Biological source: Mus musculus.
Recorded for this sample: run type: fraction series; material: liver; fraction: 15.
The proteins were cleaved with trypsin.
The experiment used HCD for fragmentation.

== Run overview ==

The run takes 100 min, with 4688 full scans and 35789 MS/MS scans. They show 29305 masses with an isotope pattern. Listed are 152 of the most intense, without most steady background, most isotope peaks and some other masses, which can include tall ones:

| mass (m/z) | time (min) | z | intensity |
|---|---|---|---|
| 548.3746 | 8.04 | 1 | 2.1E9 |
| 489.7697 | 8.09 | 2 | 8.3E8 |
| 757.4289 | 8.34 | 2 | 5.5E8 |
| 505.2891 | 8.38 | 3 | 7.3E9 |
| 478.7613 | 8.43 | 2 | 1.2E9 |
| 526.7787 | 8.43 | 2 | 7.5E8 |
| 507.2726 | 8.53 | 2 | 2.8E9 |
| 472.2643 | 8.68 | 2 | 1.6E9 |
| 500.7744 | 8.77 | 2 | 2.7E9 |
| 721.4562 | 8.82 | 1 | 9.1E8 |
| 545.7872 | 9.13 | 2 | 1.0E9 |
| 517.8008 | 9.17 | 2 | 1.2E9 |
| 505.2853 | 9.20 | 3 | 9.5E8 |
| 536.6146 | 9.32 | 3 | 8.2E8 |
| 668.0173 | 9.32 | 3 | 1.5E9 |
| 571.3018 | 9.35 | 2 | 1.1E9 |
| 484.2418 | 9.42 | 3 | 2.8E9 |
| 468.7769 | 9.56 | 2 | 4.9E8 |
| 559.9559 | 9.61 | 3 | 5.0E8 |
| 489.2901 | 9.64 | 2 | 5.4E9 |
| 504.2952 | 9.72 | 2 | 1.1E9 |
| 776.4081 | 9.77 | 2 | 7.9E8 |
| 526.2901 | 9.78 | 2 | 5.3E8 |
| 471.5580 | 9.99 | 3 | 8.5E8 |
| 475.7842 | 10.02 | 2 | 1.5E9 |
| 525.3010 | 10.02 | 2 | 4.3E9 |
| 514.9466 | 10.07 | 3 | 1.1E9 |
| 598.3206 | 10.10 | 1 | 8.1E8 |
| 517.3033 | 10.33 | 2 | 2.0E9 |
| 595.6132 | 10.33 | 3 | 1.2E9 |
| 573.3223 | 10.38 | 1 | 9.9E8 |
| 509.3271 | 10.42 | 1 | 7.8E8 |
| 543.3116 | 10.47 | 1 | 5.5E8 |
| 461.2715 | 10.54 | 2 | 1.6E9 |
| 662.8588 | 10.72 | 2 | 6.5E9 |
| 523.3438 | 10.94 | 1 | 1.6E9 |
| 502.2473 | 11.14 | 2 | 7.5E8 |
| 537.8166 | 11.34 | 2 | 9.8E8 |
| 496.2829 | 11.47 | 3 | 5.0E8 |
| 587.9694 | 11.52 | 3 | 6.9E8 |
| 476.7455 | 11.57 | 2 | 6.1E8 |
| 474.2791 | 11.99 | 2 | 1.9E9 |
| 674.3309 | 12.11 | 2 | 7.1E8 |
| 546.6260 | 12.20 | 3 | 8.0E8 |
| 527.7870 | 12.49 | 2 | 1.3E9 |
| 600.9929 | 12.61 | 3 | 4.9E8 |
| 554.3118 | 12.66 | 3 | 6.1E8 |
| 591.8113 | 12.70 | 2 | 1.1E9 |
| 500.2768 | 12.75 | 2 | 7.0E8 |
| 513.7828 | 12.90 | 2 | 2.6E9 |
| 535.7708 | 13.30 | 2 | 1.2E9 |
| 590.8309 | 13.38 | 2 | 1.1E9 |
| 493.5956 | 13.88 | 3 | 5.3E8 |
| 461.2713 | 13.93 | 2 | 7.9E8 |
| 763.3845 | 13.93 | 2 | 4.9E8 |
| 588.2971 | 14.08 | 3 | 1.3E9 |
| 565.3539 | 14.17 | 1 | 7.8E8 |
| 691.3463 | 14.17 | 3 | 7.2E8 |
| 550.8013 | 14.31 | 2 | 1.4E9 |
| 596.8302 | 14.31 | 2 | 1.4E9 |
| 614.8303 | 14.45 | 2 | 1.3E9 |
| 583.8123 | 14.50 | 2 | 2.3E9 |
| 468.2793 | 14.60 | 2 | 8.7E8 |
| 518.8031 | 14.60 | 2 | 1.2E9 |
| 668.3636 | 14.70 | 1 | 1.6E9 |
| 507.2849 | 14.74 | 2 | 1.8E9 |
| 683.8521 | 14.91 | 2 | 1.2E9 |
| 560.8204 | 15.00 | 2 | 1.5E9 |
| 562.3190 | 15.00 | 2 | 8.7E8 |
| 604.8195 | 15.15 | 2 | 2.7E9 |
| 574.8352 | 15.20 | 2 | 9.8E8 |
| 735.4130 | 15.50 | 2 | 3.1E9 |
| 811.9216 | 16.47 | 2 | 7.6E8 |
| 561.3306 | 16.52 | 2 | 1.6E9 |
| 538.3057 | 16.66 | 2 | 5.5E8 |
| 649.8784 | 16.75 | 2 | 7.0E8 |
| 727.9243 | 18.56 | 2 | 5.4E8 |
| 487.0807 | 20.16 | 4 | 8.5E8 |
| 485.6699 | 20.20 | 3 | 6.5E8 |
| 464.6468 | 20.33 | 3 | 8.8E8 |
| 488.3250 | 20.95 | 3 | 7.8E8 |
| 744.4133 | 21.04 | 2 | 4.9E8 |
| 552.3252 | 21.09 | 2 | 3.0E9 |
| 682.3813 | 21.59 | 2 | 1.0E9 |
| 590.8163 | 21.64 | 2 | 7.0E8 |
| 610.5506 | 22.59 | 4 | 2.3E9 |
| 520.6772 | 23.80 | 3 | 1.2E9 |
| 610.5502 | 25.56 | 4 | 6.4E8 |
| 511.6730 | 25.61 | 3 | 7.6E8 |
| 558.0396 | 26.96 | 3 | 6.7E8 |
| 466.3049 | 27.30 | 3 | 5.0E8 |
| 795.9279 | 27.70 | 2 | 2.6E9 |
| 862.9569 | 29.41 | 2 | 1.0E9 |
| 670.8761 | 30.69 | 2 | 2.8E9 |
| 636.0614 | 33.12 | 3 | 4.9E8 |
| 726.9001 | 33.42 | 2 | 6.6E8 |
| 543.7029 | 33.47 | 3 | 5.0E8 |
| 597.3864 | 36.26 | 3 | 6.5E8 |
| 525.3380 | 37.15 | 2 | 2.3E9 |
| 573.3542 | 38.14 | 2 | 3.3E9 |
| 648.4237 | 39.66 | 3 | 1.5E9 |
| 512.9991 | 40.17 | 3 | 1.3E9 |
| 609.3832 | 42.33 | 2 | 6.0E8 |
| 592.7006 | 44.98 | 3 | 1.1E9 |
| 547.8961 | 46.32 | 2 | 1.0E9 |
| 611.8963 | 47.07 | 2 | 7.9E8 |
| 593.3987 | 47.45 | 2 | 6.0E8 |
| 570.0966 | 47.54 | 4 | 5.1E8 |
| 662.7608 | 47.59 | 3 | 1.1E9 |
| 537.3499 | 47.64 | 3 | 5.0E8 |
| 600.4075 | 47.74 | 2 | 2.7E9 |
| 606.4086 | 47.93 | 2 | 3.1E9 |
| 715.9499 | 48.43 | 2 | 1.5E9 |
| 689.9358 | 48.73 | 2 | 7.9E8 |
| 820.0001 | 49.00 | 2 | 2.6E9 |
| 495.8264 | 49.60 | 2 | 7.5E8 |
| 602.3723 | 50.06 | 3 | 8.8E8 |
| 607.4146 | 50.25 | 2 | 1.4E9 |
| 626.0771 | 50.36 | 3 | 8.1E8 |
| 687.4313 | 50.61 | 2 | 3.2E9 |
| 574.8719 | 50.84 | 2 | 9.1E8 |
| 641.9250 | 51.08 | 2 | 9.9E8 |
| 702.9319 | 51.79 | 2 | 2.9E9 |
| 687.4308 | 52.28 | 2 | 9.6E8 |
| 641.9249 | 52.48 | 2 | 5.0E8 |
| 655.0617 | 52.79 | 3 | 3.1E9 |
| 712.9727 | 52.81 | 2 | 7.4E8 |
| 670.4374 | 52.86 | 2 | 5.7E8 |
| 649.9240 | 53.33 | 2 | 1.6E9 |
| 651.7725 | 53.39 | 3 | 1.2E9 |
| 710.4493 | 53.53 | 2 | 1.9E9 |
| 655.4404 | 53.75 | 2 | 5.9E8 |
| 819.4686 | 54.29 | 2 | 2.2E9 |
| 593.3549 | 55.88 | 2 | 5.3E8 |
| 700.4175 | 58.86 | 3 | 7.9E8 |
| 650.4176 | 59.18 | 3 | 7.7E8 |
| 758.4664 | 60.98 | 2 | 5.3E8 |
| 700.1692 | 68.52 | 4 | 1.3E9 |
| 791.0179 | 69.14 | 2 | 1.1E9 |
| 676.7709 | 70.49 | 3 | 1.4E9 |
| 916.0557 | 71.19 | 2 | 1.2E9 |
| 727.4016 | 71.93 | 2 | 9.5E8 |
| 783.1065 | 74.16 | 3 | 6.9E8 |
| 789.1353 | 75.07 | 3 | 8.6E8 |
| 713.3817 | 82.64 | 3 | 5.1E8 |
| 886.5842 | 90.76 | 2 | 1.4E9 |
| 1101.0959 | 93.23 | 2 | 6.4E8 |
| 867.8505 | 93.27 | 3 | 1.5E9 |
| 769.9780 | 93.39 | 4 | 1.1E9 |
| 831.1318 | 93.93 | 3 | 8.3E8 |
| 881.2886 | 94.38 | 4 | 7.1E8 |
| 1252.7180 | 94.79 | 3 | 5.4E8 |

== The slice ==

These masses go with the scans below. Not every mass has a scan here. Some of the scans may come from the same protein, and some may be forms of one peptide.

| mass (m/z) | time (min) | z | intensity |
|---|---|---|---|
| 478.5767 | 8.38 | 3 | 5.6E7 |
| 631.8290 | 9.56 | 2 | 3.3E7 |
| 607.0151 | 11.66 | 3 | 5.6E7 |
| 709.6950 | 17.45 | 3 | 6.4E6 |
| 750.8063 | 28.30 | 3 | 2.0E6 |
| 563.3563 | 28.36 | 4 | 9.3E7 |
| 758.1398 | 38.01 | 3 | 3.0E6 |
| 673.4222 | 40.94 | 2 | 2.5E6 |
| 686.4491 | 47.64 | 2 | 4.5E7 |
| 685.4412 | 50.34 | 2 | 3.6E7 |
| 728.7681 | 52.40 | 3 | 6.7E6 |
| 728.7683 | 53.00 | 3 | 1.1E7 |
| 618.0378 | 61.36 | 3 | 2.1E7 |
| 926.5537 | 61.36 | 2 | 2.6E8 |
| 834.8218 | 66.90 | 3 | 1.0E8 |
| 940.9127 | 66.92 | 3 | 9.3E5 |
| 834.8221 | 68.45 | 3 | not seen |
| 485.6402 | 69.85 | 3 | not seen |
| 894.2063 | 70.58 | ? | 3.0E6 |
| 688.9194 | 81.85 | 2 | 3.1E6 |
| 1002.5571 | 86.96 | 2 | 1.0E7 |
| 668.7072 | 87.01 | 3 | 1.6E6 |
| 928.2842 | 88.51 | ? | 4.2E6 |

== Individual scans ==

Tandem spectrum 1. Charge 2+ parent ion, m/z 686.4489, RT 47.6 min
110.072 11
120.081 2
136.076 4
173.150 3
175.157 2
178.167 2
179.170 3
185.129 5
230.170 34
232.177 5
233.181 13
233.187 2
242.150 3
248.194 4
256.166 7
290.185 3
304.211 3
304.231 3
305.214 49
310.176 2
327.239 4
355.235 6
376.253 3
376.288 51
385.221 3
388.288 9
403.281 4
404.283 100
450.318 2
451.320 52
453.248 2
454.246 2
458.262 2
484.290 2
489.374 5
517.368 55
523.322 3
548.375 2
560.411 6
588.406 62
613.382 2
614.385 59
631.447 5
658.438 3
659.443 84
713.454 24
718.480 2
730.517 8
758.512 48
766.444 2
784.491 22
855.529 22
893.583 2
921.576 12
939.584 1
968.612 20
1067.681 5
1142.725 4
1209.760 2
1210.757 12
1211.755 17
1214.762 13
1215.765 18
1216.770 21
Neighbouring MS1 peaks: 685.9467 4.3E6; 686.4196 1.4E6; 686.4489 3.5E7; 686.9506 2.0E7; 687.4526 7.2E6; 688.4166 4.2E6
Marked peaks: 404.283 = b1 | 659.443 = b4 | 588.406 = b3 | 614.385 = y2 | 517.368 = b2 | 451.320 = y1 | 376.288 = a1 | 305.214 = cleaved tag | 758.512 = b5 | 713.454 = y3 | 855.529 = y5 | 784.491 = y4 | 968.612 = y6 | 921.576 = b6 | 730.517 = a5 | 256.166 = int LAA | 560.411 = a3 | 355.235 = int LAAV | 631.447 = a4 | 185.129 = int LA | 489.374 = a2 | 136.076 = Y immonium | 242.150 = int AAV | 893.583 = a6
Rank 1: [+304.2071]-VLAAVYK[+304.2071]
Match confidence: 0.99
Could also be: -
Source protein: Fructose-bisphosphate aldolase B (Aldob, Q91Y97) (or a close relative)

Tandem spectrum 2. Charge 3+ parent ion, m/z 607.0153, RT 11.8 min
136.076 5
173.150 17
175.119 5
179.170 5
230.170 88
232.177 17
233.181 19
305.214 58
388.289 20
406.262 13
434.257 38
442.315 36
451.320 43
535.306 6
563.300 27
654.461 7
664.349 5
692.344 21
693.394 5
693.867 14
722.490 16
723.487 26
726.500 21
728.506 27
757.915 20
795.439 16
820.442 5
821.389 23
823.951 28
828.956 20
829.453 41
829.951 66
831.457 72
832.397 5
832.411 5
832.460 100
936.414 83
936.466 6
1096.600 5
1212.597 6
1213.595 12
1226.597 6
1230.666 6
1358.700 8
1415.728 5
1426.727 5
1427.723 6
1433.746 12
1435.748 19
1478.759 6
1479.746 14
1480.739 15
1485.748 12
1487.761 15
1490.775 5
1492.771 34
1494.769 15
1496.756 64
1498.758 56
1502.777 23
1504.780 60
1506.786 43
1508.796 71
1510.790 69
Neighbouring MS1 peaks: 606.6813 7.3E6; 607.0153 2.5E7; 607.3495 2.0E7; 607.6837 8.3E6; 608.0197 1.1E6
Marked peaks: 936.414 = b5 | 305.214 = cleaved tag | 451.320 = y1 | 434.257 = b1 | 442.315 = y2 2+ | 563.300 = b2 | 821.389 = b4 | 692.344 = b3 | 406.262 = a1 | 535.306 = a2 | 693.394 = y6 2+ | 664.349 = a3
Rank 1: [+304.2071]-EEEEDK[+304.2071]K[+304.2071]
Match confidence: 0.99
Could also be: -
Source protein: Calreticulin (Calr, P14211) (or a close relative)

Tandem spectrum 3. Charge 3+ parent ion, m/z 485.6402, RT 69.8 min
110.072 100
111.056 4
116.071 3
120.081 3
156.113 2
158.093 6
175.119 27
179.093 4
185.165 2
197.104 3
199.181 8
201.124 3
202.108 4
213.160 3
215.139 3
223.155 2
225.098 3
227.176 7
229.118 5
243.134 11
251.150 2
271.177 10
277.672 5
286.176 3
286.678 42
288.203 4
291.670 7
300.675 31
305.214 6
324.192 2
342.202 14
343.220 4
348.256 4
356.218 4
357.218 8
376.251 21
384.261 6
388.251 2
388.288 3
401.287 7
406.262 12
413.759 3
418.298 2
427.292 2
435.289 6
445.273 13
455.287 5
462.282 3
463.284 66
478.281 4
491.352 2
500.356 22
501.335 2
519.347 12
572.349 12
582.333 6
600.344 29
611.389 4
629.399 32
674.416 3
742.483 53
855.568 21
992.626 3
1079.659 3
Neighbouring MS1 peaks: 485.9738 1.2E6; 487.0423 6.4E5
Marked peaks: 110.072 = H immonium | 463.284 = b2 | 742.483 = y6 | 629.399 = y5 | 300.675 = b3 2+ | 600.344 = b3 | 175.119 = y1 | 500.356 = y4 | 855.568 = y7 | 376.251 = b1 | 342.202 = int LEV | 445.273 = b2-H2O | 572.349 = a3 | 243.134 = int LE | 271.177 = y2-NH3 | 199.181 = int LL-CO | 357.218 = b4 2+ | 227.176 = int LL | 401.287 = y3 | 291.670 = b3-H2O 2+ | 158.093 = y1-NH3 | 384.261 = y3-NH3 | 582.333 = b3-H2O | 305.214 = cleaved tag | 435.289 = a2 | 455.287 = int LLEV | 229.118 = int EV | 478.281 = b6 2+ | 611.389 = y5-H2O | 356.218 = int LLE | 288.203 = y2 | 348.256 = a1 | 197.104 = int SH-CO | 413.759 = b5 2+ | 225.098 = int SH | 201.124 = int EV-CO | 215.139 = int LE-CO | 992.626 = y8 | 213.160 = int VL | 1079.659 = y9 | 223.155 = int HL-CO | 185.165 = int VL-CO | 324.192 = int LEV-H2O | 251.150 = int HL
Rank 1: [+304.2071]-ASHLLEVLLR
Match confidence: 0.99
Could also be: -
Source protein: CCAAT/enhancer-binding protein zeta (Cebpz, P53569)

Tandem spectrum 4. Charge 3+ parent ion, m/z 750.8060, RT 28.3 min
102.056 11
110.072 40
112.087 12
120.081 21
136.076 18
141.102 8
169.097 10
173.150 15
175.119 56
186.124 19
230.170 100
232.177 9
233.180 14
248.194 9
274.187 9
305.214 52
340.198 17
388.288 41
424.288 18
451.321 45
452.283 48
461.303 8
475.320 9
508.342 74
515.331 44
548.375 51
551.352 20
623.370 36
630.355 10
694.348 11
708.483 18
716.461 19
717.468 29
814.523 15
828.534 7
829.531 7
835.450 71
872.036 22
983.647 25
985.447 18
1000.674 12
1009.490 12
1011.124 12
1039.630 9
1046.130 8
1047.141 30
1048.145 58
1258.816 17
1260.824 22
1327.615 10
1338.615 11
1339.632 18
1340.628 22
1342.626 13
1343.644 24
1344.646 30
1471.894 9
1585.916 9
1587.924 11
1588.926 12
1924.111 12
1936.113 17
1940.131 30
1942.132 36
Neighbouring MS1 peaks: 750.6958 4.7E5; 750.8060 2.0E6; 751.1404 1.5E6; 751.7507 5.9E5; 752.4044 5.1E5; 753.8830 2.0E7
Marked peaks: 508.342 = y2 | 835.450 = y5 | 305.214 = cleaved tag | 452.283 = b1 | 451.321 = y1 | 623.370 = y3 | 983.647 = b3 | 872.036 = b7 2+ | 120.081 = F immonium | 551.352 = b2 | 708.483 = b4 2+ | 424.288 = a1 | 814.523 = b6 2+
Rank 1: [+304.2071]-FVK[+304.2071]K[+304.2071]PDDGK[+304.2071]
Match confidence: 0.99
Could also be: -
Source protein: Lactoylglutathione lyase (Glo1, Q9CPU0)

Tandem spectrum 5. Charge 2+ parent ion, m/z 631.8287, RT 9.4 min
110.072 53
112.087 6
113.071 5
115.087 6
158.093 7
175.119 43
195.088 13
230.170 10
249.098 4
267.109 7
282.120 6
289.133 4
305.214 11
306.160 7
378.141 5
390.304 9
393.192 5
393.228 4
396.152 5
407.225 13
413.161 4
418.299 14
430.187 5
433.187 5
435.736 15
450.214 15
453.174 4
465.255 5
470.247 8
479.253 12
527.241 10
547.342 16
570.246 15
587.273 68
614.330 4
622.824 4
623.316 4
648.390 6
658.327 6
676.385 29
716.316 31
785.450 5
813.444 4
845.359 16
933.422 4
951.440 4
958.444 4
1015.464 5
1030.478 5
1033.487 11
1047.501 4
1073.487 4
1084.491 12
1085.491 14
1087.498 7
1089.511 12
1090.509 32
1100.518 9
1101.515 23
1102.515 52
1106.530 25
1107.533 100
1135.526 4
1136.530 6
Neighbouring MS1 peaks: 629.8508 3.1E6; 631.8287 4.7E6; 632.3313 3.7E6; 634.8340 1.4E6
Marked peaks: 587.273 = y5 | 110.072 = H immonium | 175.119 = y1 | 716.316 = y6 | 676.385 = b3 | 845.359 = y7 | 547.342 = b2 | 570.246 = y5-NH3 | 435.736 = b5 2+ | 450.214 = y4 | 418.299 = b1 | 407.225 = b4 2+ | 195.088 = int HG | 479.253 = b6 2+ | 305.214 = cleaved tag | 390.304 = a1 | 470.247 = b6-H2O 2+ | 267.109 = int EH | 158.093 = y1-NH3 | 306.160 = y2 | 648.390 = a3 | 282.120 = int HGS | 112.087 = R-NH3 immonium | 396.152 = int EEH | 378.141 = int EEH-H2O | 393.192 = y3 | 433.187 = y4-NH3 | 785.450 = a4 | 413.161 = int HGSM | 813.444 = b4 | 249.098 = int EH-H2O | 289.133 = y2-NH3 | 453.174 = int EEHG | 623.316 = precursor-NH3 2+ | 622.824 = precursor-H2O 2+
Rank 1: [+304.2071]-IEEHGSMR
Match confidence: 0.99
Could also be: -
Source protein: Major urinary protein 20 (Mup20, Q5FW60) (or a close relative)

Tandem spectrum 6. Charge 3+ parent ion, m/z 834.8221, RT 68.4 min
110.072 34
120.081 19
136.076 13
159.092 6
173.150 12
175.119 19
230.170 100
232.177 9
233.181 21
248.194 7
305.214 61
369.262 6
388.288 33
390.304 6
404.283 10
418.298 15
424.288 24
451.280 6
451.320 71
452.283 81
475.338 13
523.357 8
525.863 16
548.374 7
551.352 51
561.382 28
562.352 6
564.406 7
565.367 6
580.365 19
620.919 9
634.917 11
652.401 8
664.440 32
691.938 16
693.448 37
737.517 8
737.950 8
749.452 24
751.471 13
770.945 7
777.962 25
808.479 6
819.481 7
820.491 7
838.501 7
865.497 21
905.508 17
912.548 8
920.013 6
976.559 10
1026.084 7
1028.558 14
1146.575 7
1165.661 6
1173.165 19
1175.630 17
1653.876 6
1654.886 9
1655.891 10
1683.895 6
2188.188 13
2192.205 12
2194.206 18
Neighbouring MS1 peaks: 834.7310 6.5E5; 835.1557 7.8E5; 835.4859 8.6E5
Marked peaks: 452.283 = b1 | 451.320 = y1 | 305.214 = cleaved tag | 551.352 = b2 | 693.448 = y3 | 664.440 = b3 | 424.288 = a1 | 865.497 = y5 | 120.081 = F immonium | 580.365 = y2 | 905.508 = b11 2+ | 1175.630 = y7 | 1028.558 = y6 | 136.076 = Y immonium | 751.471 = b4 | 976.559 = y12 2+ | 523.357 = a2 | 737.950 = b8 2+ | 1026.084 = y13 2+ | 820.491 = b5-H2O | 819.481 = b9 2+ | 838.501 = b5 | 562.352 = y2-H2O | 808.479 = y4 | 920.013 = y11 2+
Rank 1: [+304.2071]-FVLSSGK[+304.2071]FYGDLEK[+304.2071]
Match confidence: 0.99
Could also be: -
Source protein: Calreticulin (Calr, P14211)

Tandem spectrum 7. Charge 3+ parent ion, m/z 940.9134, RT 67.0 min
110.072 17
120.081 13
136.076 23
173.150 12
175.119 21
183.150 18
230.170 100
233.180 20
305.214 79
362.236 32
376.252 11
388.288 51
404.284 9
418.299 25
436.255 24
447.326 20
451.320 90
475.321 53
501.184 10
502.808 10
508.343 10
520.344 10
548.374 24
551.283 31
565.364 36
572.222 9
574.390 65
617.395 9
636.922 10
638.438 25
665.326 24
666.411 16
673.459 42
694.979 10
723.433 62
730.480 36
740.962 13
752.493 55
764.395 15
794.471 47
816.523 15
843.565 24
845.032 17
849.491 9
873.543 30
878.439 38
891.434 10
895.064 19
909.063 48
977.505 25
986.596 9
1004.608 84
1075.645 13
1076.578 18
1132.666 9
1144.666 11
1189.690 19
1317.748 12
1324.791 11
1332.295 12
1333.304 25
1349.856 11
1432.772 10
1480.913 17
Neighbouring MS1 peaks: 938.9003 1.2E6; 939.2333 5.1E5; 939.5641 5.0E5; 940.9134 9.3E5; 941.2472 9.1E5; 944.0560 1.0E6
Marked peaks: 451.320 = y1 | 1004.608 = y7 | 305.214 = cleaved tag | 574.390 = b3 | 723.433 = y4 | 752.493 = b9 2+ | 475.321 = b2 | 909.063 = b13 2+ | 794.471 = y5 | 673.459 = b4 | 565.364 = y2 | 730.480 = b5 | 362.236 = b1 | 873.543 = b12 2+ | 638.438 = b7 2+ | 843.565 = b6 | 447.326 = a2 | 1189.690 = y10 | 845.032 = b11 2+ | 666.411 = y3 | 816.523 = b10 2+ | 1075.645 = y8 | 1317.748 = y11 | 502.808 = y7 2+ | 1432.772 = y12 | 694.979 = b8 2+ | 986.596 = y7-H2O | 1132.666 = y9
Rank 1: [+304.2071]-GIVVGIK[+304.2071]LDQGGAPLAGTNK[+304.2071]
Match confidence: 0.99
Could also be: -
Source protein: Fructose-bisphosphate aldolase B (Aldob, Q91Y97)

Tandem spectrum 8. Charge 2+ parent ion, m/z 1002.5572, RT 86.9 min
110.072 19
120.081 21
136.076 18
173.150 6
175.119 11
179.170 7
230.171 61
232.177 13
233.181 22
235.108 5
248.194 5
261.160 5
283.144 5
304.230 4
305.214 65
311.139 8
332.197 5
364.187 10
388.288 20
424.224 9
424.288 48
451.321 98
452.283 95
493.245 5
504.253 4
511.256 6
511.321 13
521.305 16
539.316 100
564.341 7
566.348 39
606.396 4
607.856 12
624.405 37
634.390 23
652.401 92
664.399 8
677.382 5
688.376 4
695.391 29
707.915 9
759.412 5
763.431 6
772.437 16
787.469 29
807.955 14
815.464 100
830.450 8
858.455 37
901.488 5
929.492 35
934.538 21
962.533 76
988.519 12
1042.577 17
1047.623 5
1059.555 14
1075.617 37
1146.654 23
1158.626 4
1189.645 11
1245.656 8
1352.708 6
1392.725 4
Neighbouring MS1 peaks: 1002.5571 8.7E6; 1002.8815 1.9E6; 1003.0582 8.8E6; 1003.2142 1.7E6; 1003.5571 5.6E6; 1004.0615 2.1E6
Marked peaks: 539.316 = b2 | 815.464 = b4 | 451.321 = y1 | 452.283 = b1 | 652.401 = b3 | 962.533 = b5 | 305.214 = cleaved tag | 424.288 = a1 | 566.348 = y2 | 1075.617 = b6 | 624.405 = a3 | 858.455 = y4 | 929.492 = y5 | 787.469 = a4 | 695.391 = y3 | 634.390 = b3-H2O | 1146.654 = b7 | 934.538 = a5 | 120.081 = F immonium | 136.076 = Y immonium | 1042.577 = y6 | 521.305 = b2-H2O | 511.321 = a2 | 1189.645 = y7 | 364.187 = int SLY | 424.224 = int LYF | 311.139 = int YF | 511.256 = int SLYF | 1352.708 = y8 | 1047.623 = a6 | 677.382 = y3-H2O | 235.108 = int AY | 261.160 = int FL | 332.197 = int FLA | 283.144 = int YF-CO
Rank 1: [+304.2071]-FSLYFLAYEDK[+304.2071]
Match confidence: 0.99
Could also be: -
Source protein: Lactoylglutathione lyase (Glo1, Q9CPU0)

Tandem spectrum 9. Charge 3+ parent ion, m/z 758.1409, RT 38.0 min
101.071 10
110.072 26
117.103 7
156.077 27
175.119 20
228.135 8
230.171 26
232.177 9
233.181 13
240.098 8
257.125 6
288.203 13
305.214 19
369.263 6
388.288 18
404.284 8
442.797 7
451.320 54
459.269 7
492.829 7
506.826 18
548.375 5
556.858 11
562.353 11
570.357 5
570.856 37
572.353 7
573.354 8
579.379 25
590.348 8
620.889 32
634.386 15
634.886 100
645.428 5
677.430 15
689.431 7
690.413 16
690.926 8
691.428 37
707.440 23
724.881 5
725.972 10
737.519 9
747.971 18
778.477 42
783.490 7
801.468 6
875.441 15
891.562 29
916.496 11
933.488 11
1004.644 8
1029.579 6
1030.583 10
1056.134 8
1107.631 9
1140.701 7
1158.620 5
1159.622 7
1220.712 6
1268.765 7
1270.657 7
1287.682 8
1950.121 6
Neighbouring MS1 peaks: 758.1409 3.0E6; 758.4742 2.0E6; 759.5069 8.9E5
Marked peaks: 634.886 = b5 2+ | 451.320 = y1 | 778.477 = y4 | 570.856 = b4 2+ | 691.428 = b6 2+ | 891.562 = y5 | 579.379 = y2 | 707.440 = y3 | 305.214 = cleaved tag | 747.971 = b7 2+ | 506.826 = b3 2+ | 690.413 = y3-NH3 | 562.353 = y2-NH3 | 101.071 = Q immonium | 737.519 = b1 | 1004.644 = y6 | 783.490 = b8 2+ | 1140.701 = b4 | 442.797 = b2 2+ | 689.431 = y3-H2O | 1268.765 = b5 | 257.125 = int QQ | 369.263 = b1 2+
Rank 1: [+304.2071]-K[+304.2071]FQQQILAQQK[+304.2071]
Match confidence: 0.99
Could also be: -
Source protein: Serine/threonine-protein kinase TAO3 (Taok3, Q8BYC6)

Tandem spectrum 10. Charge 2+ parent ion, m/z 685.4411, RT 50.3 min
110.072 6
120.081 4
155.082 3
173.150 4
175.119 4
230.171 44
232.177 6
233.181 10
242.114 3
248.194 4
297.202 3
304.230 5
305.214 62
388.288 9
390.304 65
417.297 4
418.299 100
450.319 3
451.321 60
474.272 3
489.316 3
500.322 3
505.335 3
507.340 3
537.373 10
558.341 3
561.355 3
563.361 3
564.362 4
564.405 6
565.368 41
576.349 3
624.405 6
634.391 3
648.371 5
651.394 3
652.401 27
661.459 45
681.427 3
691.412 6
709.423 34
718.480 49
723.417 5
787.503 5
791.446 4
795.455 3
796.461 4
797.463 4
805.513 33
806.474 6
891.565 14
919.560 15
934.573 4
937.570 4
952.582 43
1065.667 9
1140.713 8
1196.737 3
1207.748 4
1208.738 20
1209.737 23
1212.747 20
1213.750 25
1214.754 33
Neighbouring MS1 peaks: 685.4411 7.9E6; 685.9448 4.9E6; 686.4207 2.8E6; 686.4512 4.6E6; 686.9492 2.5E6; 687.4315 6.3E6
Marked peaks: 418.299 = b1 | 390.304 = a1 | 305.214 = cleaved tag | 451.321 = y1 | 718.480 = y4 | 661.459 = y3 | 952.582 = y6 | 565.368 = b2 | 709.423 = b4 | 805.513 = y5 | 652.401 = b3 | 919.560 = b6 | 891.565 = a6 | 537.373 = a2 | 806.474 = b5 | 691.412 = b4-H2O | 624.405 = a3 | 564.405 = y2 | 787.503 = y5-H2O | 120.081 = F immonium | 934.573 = y6-H2O | 155.082 = int GP | 634.391 = b3-H2O | 242.114 = int SGP | 681.427 = a4
Rank 1: [+304.2071]-IFSGPLK[+304.2071]
Match confidence: 0.99
Could also be: -
Source protein: Zinc phosphodiesterase ELAC protein 2 (Elac2, Q80Y81)

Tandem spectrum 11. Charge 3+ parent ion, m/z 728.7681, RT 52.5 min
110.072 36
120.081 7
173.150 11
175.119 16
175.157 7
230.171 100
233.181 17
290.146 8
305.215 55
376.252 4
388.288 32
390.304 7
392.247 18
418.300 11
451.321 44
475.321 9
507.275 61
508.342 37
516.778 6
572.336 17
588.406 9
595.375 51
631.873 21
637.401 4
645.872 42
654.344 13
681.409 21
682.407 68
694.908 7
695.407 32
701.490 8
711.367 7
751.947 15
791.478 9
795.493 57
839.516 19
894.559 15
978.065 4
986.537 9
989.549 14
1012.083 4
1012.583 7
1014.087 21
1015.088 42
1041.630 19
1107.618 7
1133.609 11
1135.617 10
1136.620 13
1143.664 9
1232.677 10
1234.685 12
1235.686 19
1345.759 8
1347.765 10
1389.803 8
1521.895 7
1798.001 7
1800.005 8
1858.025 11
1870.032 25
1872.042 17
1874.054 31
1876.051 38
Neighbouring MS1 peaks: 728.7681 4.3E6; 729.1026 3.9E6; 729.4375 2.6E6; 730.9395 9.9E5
Marked peaks: 682.407 = y4 | 507.275 = b2 | 795.493 = y5 | 305.215 = cleaved tag | 595.375 = y3 | 451.321 = y1 | 645.872 = b6 2+ | 508.342 = y2 | 695.407 = b7 2+ | 1041.630 = y7 | 839.516 = y10 2+ | 392.247 = b1 | 572.336 = b5 2+ | 894.559 = y6 | 751.947 = b8 2+ | 654.344 = b3 | 1143.664 = b5 | 1389.803 = b7 | 120.081 = F immonium | 711.367 = b4 | 637.401 = int FGK[+304.2071]
Rank 1: [+304.2071]-SDFGK[+304.2071]FVLSSGK[+304.2071]
Match confidence: 0.99
Could also be: -
Source protein: Calreticulin (Calr, P14211)

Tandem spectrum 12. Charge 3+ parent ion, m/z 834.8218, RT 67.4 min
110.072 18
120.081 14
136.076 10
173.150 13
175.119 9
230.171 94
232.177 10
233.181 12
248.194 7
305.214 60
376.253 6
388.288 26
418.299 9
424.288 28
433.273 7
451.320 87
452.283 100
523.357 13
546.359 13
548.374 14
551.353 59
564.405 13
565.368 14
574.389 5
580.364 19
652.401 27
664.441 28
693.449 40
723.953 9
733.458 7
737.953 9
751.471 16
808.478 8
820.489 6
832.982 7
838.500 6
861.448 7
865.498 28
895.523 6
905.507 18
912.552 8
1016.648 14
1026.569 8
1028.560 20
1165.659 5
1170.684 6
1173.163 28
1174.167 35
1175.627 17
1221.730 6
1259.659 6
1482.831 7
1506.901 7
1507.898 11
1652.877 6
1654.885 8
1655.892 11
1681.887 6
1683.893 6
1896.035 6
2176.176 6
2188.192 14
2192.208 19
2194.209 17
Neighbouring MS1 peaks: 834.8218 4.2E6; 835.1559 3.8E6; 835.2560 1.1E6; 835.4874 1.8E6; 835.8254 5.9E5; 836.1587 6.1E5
Same precursor as scan 6. Shared peaks include that scan's b11 2+, y1, y2, y3, y4, y5, y6 and y7.
Marked peaks: 452.283 = b1 | 451.320 = y1 | 305.214 = cleaved tag | 551.353 = b2 | 693.449 = y3 | 424.288 = a1 | 664.441 = b3 | 865.498 = y5 | 1028.560 = y6 | 580.364 = y2 | 905.507 = b11 2+ | 1175.627 = y7 | 751.471 = b4 | 120.081 = F immonium | 523.357 = a2 | 136.076 = Y immonium | 737.953 = b8 2+ | 808.478 = y4 | 1026.569 = b13 2+ | 832.982 = y9 2+ | 733.458 = b4-H2O | 838.500 = b5 | 820.489 = b5-H2O | 895.523 = b6
Rank 1: [+304.2071]-FVLSSGK[+304.2071]FYGDLEK[+304.2071]
Match confidence: 0.99
Could also be: -
Source protein: Calreticulin (Calr, P14211)

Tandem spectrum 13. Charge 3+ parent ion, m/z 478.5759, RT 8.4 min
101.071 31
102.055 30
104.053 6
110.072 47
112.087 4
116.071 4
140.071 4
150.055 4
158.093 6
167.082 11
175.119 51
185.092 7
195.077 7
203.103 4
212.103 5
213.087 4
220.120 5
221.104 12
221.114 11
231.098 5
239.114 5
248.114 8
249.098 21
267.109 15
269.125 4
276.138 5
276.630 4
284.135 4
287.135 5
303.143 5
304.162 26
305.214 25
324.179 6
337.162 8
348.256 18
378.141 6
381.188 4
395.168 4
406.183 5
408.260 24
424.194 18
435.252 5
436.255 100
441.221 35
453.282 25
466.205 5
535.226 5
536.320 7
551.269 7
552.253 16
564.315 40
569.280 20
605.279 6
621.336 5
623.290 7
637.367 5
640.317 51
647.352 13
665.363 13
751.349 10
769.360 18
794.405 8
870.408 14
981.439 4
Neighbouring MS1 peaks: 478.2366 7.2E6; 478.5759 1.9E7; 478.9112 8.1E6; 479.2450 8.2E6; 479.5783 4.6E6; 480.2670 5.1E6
Marked peaks: 436.255 = b1 | 175.119 = y1 | 640.317 = y5 | 110.072 = H immonium | 564.315 = b2 | 441.221 = y3 | 101.071 = Q immonium | 102.055 = E immonium | 304.162 = y2 | 305.214 = cleaved tag | 408.260 = a1 | 249.098 = int HE-H2O | 569.280 = y4 | 424.194 = y3-NH3 | 769.360 = y6 | 552.253 = y4-NH3 | 267.109 = int HE | 870.408 = y7 | 647.352 = b3-H2O | 665.363 = b3 | 221.114 = y3 2+ | 751.349 = y6-H2O | 337.162 = int AQH | 794.405 = b4 | 551.269 = y4-H2O | 623.290 = y5-NH3 | 536.320 = a2 | 104.053 = M immonium | 158.093 = y1-NH3 | 231.098 = int TE | 637.367 = a3 | 239.114 = int HE-CO | 276.138 = y4-H2O 2+ | 466.205 = int EAQH | 287.135 = y2-NH3 | 276.630 = y4-NH3 2+ | 395.168 = int QHE | 112.087 = R-NH3 immonium | 213.087 = int TE-H2O | 981.439 = y8-NH3 | 203.103 = int TE-CO
Rank 1: [+304.2071]-MQTEAQHER
Match confidence: 0.99
Could also be: -
Source protein: Serine/threonine-protein kinase TAO3 (Taok3, Q8BYC6)

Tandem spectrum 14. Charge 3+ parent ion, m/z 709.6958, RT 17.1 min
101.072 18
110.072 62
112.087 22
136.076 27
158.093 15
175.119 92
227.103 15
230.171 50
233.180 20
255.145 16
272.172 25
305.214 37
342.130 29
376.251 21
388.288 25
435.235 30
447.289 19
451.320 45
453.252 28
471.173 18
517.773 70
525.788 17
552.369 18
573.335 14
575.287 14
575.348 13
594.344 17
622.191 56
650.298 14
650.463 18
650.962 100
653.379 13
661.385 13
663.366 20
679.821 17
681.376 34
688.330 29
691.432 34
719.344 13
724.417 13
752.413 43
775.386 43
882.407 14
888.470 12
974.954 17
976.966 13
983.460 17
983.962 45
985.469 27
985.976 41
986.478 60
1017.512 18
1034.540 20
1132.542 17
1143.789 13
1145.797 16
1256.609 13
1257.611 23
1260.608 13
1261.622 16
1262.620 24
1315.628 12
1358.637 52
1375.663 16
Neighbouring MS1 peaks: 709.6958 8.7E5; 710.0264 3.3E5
Marked peaks: 175.119 = y1 | 517.773 = y8 2+ | 1358.637 = y11-NH3 | 752.413 = b5 | 775.386 = y6-NH3 | 305.214 = cleaved tag | 681.376 = b4 | 435.235 = y3 | 342.130 = int PED | 688.330 = y11 2+ | 453.252 = y7 2+ | 136.076 = Y immonium | 272.172 = y2 | 1262.620 = y10-H2O iso2 | 112.087 = R-NH3 immonium | 1034.540 = y8 | 663.366 = b4-H2O | 471.173 = int PEDE | 1017.512 = y8-NH3 | 1132.542 = y9-NH3 | 679.821 = y11-NH3 2+ | 594.344 = b3 | 1261.622 = y10-H2O iso1 | 1375.663 = y11 | 255.145 = y2-NH3 | 158.093 = y1-NH3 | 575.287 = y9 2+ | 724.417 = a5 | 1260.608 = y10-H2O | 653.379 = a4 | 888.470 = y7-NH3
Rank 1: [+304.2071]-STTSAPEDEISNRYPR
Match confidence: 0.99
Could also be: -
Source protein: PRKC apoptosis WT1 regulator protein (Pawr, Q925B0)

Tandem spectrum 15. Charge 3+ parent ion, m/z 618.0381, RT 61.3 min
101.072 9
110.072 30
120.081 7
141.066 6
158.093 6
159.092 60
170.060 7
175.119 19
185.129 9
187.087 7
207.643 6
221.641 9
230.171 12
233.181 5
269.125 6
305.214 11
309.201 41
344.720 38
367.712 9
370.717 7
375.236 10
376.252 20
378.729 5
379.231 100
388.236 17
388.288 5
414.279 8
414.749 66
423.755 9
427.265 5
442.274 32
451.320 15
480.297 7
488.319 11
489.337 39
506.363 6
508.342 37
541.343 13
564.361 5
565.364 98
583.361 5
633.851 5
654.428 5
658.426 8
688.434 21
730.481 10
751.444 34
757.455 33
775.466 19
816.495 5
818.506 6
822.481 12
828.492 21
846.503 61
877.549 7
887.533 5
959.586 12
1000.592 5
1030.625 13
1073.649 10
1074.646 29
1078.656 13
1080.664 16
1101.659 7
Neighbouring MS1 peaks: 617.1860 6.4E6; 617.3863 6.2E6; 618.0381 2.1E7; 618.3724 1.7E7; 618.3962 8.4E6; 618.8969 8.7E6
Marked peaks: 565.364 = y3 | 846.503 = b6 | 159.092 = W immonium | 489.337 = b2 | 508.342 = y2 | 751.444 = y4 | 757.455 = b5-H2O | 688.434 = b4 | 828.492 = b6-H2O | 376.252 = b1 | 775.466 = b5 | 451.320 = y1 | 1030.625 = b8 | 822.481 = y5 | 959.586 = b7 | 305.214 = cleaved tag | 101.072 = Q immonium | 367.712 = y4-NH3 2+ | 185.129 = int AL | 1101.659 = b9 | 818.506 = a6
Rank 1: [+304.2071]-ALQASALAAWGGK[+304.2071]
Match confidence: 0.99
Could also be: -
Source protein: Fructose-bisphosphate aldolase B (Aldob, Q91Y97)

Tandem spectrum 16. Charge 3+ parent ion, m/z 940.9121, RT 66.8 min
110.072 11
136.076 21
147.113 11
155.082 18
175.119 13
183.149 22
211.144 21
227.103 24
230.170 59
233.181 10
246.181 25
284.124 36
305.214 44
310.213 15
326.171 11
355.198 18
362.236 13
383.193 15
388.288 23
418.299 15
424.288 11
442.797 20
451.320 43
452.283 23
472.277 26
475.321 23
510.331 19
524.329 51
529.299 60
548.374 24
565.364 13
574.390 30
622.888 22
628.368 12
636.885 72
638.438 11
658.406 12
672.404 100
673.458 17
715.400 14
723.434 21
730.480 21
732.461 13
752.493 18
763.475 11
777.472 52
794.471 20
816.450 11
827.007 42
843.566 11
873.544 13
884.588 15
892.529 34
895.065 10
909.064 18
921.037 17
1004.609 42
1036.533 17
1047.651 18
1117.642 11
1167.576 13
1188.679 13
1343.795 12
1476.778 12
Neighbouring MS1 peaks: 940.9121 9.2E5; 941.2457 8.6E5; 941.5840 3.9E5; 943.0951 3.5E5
Same precursor as scan 7 and at about the same time. Shared peaks include scan 7's b9 2+, b12 2+, b13 2+, y1, y2, y4, y5 and y7.
Marked peaks: 305.214 = cleaved tag | 451.320 = y1 | 1004.609 = y7 | 574.390 = b3 | 475.321 = b2 | 723.434 = y4 | 730.480 = b5 | 794.471 = y5 | 752.493 = b9 2+ | 909.064 = b13 2+ | 673.458 = b4 | 565.364 = y2 | 873.544 = b12 2+ | 362.236 = b1 | 638.438 = b7 2+ | 843.566 = b6
Rank 1: [+304.2071]-GIVVGIK[+304.2071]LDQGGAPLAGTNK[+304.2071]
Match confidence: 0.99
Could also be: -
Source protein: Fructose-bisphosphate aldolase B (Aldob, Q91Y97)

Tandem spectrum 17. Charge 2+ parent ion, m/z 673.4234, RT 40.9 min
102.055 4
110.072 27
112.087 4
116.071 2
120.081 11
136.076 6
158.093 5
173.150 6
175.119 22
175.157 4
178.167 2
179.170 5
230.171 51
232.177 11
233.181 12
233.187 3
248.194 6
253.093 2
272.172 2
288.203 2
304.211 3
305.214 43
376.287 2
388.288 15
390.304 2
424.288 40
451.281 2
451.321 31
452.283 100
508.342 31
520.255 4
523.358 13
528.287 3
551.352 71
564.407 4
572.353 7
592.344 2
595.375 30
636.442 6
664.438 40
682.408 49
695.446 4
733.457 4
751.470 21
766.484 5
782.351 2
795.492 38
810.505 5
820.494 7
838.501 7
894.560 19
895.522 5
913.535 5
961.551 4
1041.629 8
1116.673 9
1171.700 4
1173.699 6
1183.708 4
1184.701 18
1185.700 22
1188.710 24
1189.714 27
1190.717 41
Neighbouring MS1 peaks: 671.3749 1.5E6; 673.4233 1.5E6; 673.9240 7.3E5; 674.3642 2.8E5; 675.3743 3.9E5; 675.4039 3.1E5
Against scan 11, this peptide measures about 838.45 Da lighter. Recurring here: that scan's y1, y2, y3, y4, y5 and y6. Moved by the same mass: that scan's b7 to 551.352 (b2 here).
Marked peaks: 452.283 = b1 | 551.352 = b2 | 682.408 = y4 | 305.214 = cleaved tag | 424.288 = a1 | 664.438 = b3 | 795.492 = y5 | 451.321 = y1 | 508.342 = y2 | 595.375 = y3 | 751.470 = b4 | 894.560 = y6 | 523.358 = a2 | 120.081 = F immonium | 838.501 = b5 | 820.494 = b5-H2O | 636.442 = a3 | 810.505 = a5 | 895.522 = b6 | 733.457 = b4-H2O
Rank 1: [+304.2071]-FVLSSGK[+304.2071]
Match confidence: 0.99
Could also be: -
Source protein: Calreticulin (Calr, P14211)

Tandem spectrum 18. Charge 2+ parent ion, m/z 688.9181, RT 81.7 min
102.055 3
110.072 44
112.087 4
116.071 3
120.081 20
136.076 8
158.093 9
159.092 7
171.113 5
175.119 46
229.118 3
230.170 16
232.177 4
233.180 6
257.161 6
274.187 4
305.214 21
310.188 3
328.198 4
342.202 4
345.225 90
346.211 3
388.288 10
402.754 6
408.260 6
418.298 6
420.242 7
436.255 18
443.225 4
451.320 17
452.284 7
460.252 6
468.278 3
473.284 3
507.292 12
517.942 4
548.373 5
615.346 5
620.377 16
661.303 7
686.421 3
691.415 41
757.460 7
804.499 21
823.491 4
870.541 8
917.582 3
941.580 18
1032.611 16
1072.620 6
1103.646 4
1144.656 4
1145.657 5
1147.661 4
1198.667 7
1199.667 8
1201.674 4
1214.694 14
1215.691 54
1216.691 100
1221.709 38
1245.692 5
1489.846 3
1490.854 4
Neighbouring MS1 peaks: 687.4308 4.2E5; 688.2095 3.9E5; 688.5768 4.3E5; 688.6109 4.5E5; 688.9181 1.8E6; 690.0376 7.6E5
Marked peaks: 345.225 = y3 | 175.119 = y1 | 691.415 = b4 | 804.499 = b5 | 305.214 = cleaved tag | 436.255 = b1 | 941.580 = y9 | 620.377 = b3 | 1032.611 = b7 | 507.292 = b2 | 158.093 = y1-NH3 | 870.541 = y8 | 757.460 = y7 | 408.260 = a1 | 460.252 = y4 | 257.161 = y2-NH3 | 171.113 = int AV | 1103.646 = b8 | 328.198 = y3-NH3 | 274.187 = y2 | 342.202 = int LLD | 112.087 = R-NH3 immonium | 443.225 = y4-NH3 | 917.582 = b6 | 686.421 = y6 | 229.118 = int LD
Rank 1: [+304.2071]-MALALLDAVR
Match confidence: 0.99
Could also be: -
Source protein: Atrial natriuretic peptide receptor 1 (Npr1, P18293)

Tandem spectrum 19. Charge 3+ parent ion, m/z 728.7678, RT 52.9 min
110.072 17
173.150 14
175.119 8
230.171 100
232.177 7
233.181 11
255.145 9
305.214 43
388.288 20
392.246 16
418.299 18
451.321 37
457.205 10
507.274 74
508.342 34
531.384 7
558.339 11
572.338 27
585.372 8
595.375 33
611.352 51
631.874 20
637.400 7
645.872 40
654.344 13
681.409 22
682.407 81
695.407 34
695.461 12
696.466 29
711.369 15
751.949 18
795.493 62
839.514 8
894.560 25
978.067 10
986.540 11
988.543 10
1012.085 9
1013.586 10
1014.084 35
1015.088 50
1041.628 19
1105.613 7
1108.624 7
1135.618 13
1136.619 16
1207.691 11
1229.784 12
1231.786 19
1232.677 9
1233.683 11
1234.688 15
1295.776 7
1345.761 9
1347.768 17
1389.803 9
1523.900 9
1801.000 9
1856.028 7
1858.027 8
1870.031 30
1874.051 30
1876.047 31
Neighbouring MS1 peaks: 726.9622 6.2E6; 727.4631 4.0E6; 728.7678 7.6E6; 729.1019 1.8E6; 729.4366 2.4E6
The same precursor as scan 11 and at about the same time. Shared peaks include scan 11's y1, y2, y3, y4, y5, y6, y7 and y10 2+.
Marked peaks: 682.407 = y4 | 507.274 = b2 | 795.493 = y5 | 305.214 = cleaved tag | 645.872 = b6 2+ | 451.321 = y1 | 508.342 = y2 | 695.407 = b7 2+ | 595.375 = y3 | 572.338 = b5 2+ | 894.560 = y6 | 1041.628 = y7 | 751.949 = b8 2+ | 392.246 = b1 | 711.369 = b4 | 654.344 = b3 | 1389.803 = b7 | 839.514 = y10 2+ | 637.400 = int FGK[+304.2071]
Rank 1: [+304.2071]-SDFGK[+304.2071]FVLSSGK[+304.2071]
Match confidence: 0.99
Could also be: -
Source protein: Calreticulin (Calr, P14211)

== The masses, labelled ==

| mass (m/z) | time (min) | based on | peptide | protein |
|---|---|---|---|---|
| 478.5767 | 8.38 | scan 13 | [+304.2071]-MQTEAQHER | Taok3 |
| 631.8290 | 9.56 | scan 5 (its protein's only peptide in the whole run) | [+304.2071]-IEEHGSMR | Mup20 (or a close relative) (rests on one peptide) |
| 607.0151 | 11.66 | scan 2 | [+304.2071]-EEEEDK[+304.2071]K[+304.2071] | Calr (or a close relative) |
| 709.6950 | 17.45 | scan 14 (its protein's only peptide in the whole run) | [+304.2071]-STTSAPEDEISNRYPR | Pawr (rests on one peptide) |
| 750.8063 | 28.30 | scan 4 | [+304.2071]-FVK[+304.2071]K[+304.2071]PDDGK[+304.2071] | Glo1 |
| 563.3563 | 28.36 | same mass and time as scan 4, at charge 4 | [+304.2071]-FVK[+304.2071]K[+304.2071]PDDGK[+304.2071] | Glo1 |
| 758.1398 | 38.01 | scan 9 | [+304.2071]-K[+304.2071]FQQQILAQQK[+304.2071] | Taok3 |
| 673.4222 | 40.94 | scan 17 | [+304.2071]-FVLSSGK[+304.2071] | Calr |
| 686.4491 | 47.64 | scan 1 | [+304.2071]-VLAAVYK[+304.2071] | Aldob (or a close relative) |
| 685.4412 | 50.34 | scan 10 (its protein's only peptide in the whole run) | [+304.2071]-IFSGPLK[+304.2071] | Elac2 (rests on one peptide) |
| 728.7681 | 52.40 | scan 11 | [+304.2071]-SDFGK[+304.2071]FVLSSGK[+304.2071] | Calr |
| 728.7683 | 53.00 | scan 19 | [+304.2071]-SDFGK[+304.2071]FVLSSGK[+304.2071] | Calr |
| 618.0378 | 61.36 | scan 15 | [+304.2071]-ALQASALAAWGGK[+304.2071] | Aldob |
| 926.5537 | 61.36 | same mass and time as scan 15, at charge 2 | [+304.2071]-ALQASALAAWGGK[+304.2071] | Aldob |
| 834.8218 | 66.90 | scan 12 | [+304.2071]-FVLSSGK[+304.2071]FYGDLEK[+304.2071] | Calr |
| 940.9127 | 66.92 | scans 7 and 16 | [+304.2071]-GIVVGIK[+304.2071]LDQGGAPLAGTNK[+304.2071] | Aldob |
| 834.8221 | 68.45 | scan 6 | [+304.2071]-FVLSSGK[+304.2071]FYGDLEK[+304.2071] | Calr |
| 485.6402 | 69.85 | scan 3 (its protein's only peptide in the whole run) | [+304.2071]-ASHLLEVLLR | Cebpz (rests on one peptide) |
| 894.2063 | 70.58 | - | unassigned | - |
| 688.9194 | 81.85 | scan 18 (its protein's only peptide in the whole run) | [+304.2071]-MALALLDAVR | Npr1 (rests on one peptide) |
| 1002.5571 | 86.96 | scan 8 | [+304.2071]-FSLYFLAYEDK[+304.2071] | Glo1 |
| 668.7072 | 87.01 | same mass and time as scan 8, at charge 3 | [+304.2071]-FSLYFLAYEDK[+304.2071] | Glo1 |
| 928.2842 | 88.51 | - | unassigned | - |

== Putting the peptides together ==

- Scans 1, 7, 15 and 16: 3 peptides of Fructose-bisphosphate aldolase B (Aldob, Q91Y97). These scans cover residues 102-121, 209-215 and 305-317 of its 364 residues. 1 of the peptides could also come from a close relative.
- Scans 2, 6, 11, 12, 17 and 19: 4 peptides of Calreticulin (Calr, P14211). These scans cover residues 44-62 and 369-375 of its 416 residues. 1 of the peptides could also come from a close relative.
- Scans 4 and 8: 2 peptides of Lactoylglutathione lyase (Glo1, Q9CPU0). These scans cover residues 68-78 and 149-157 of its 184 residues.
- Scans 9 and 13: 2 peptides of Serine/threonine-protein kinase TAO3 (Taok3, Q8BYC6). These scans cover residues 532-542 and 818-826 of its 898 residues.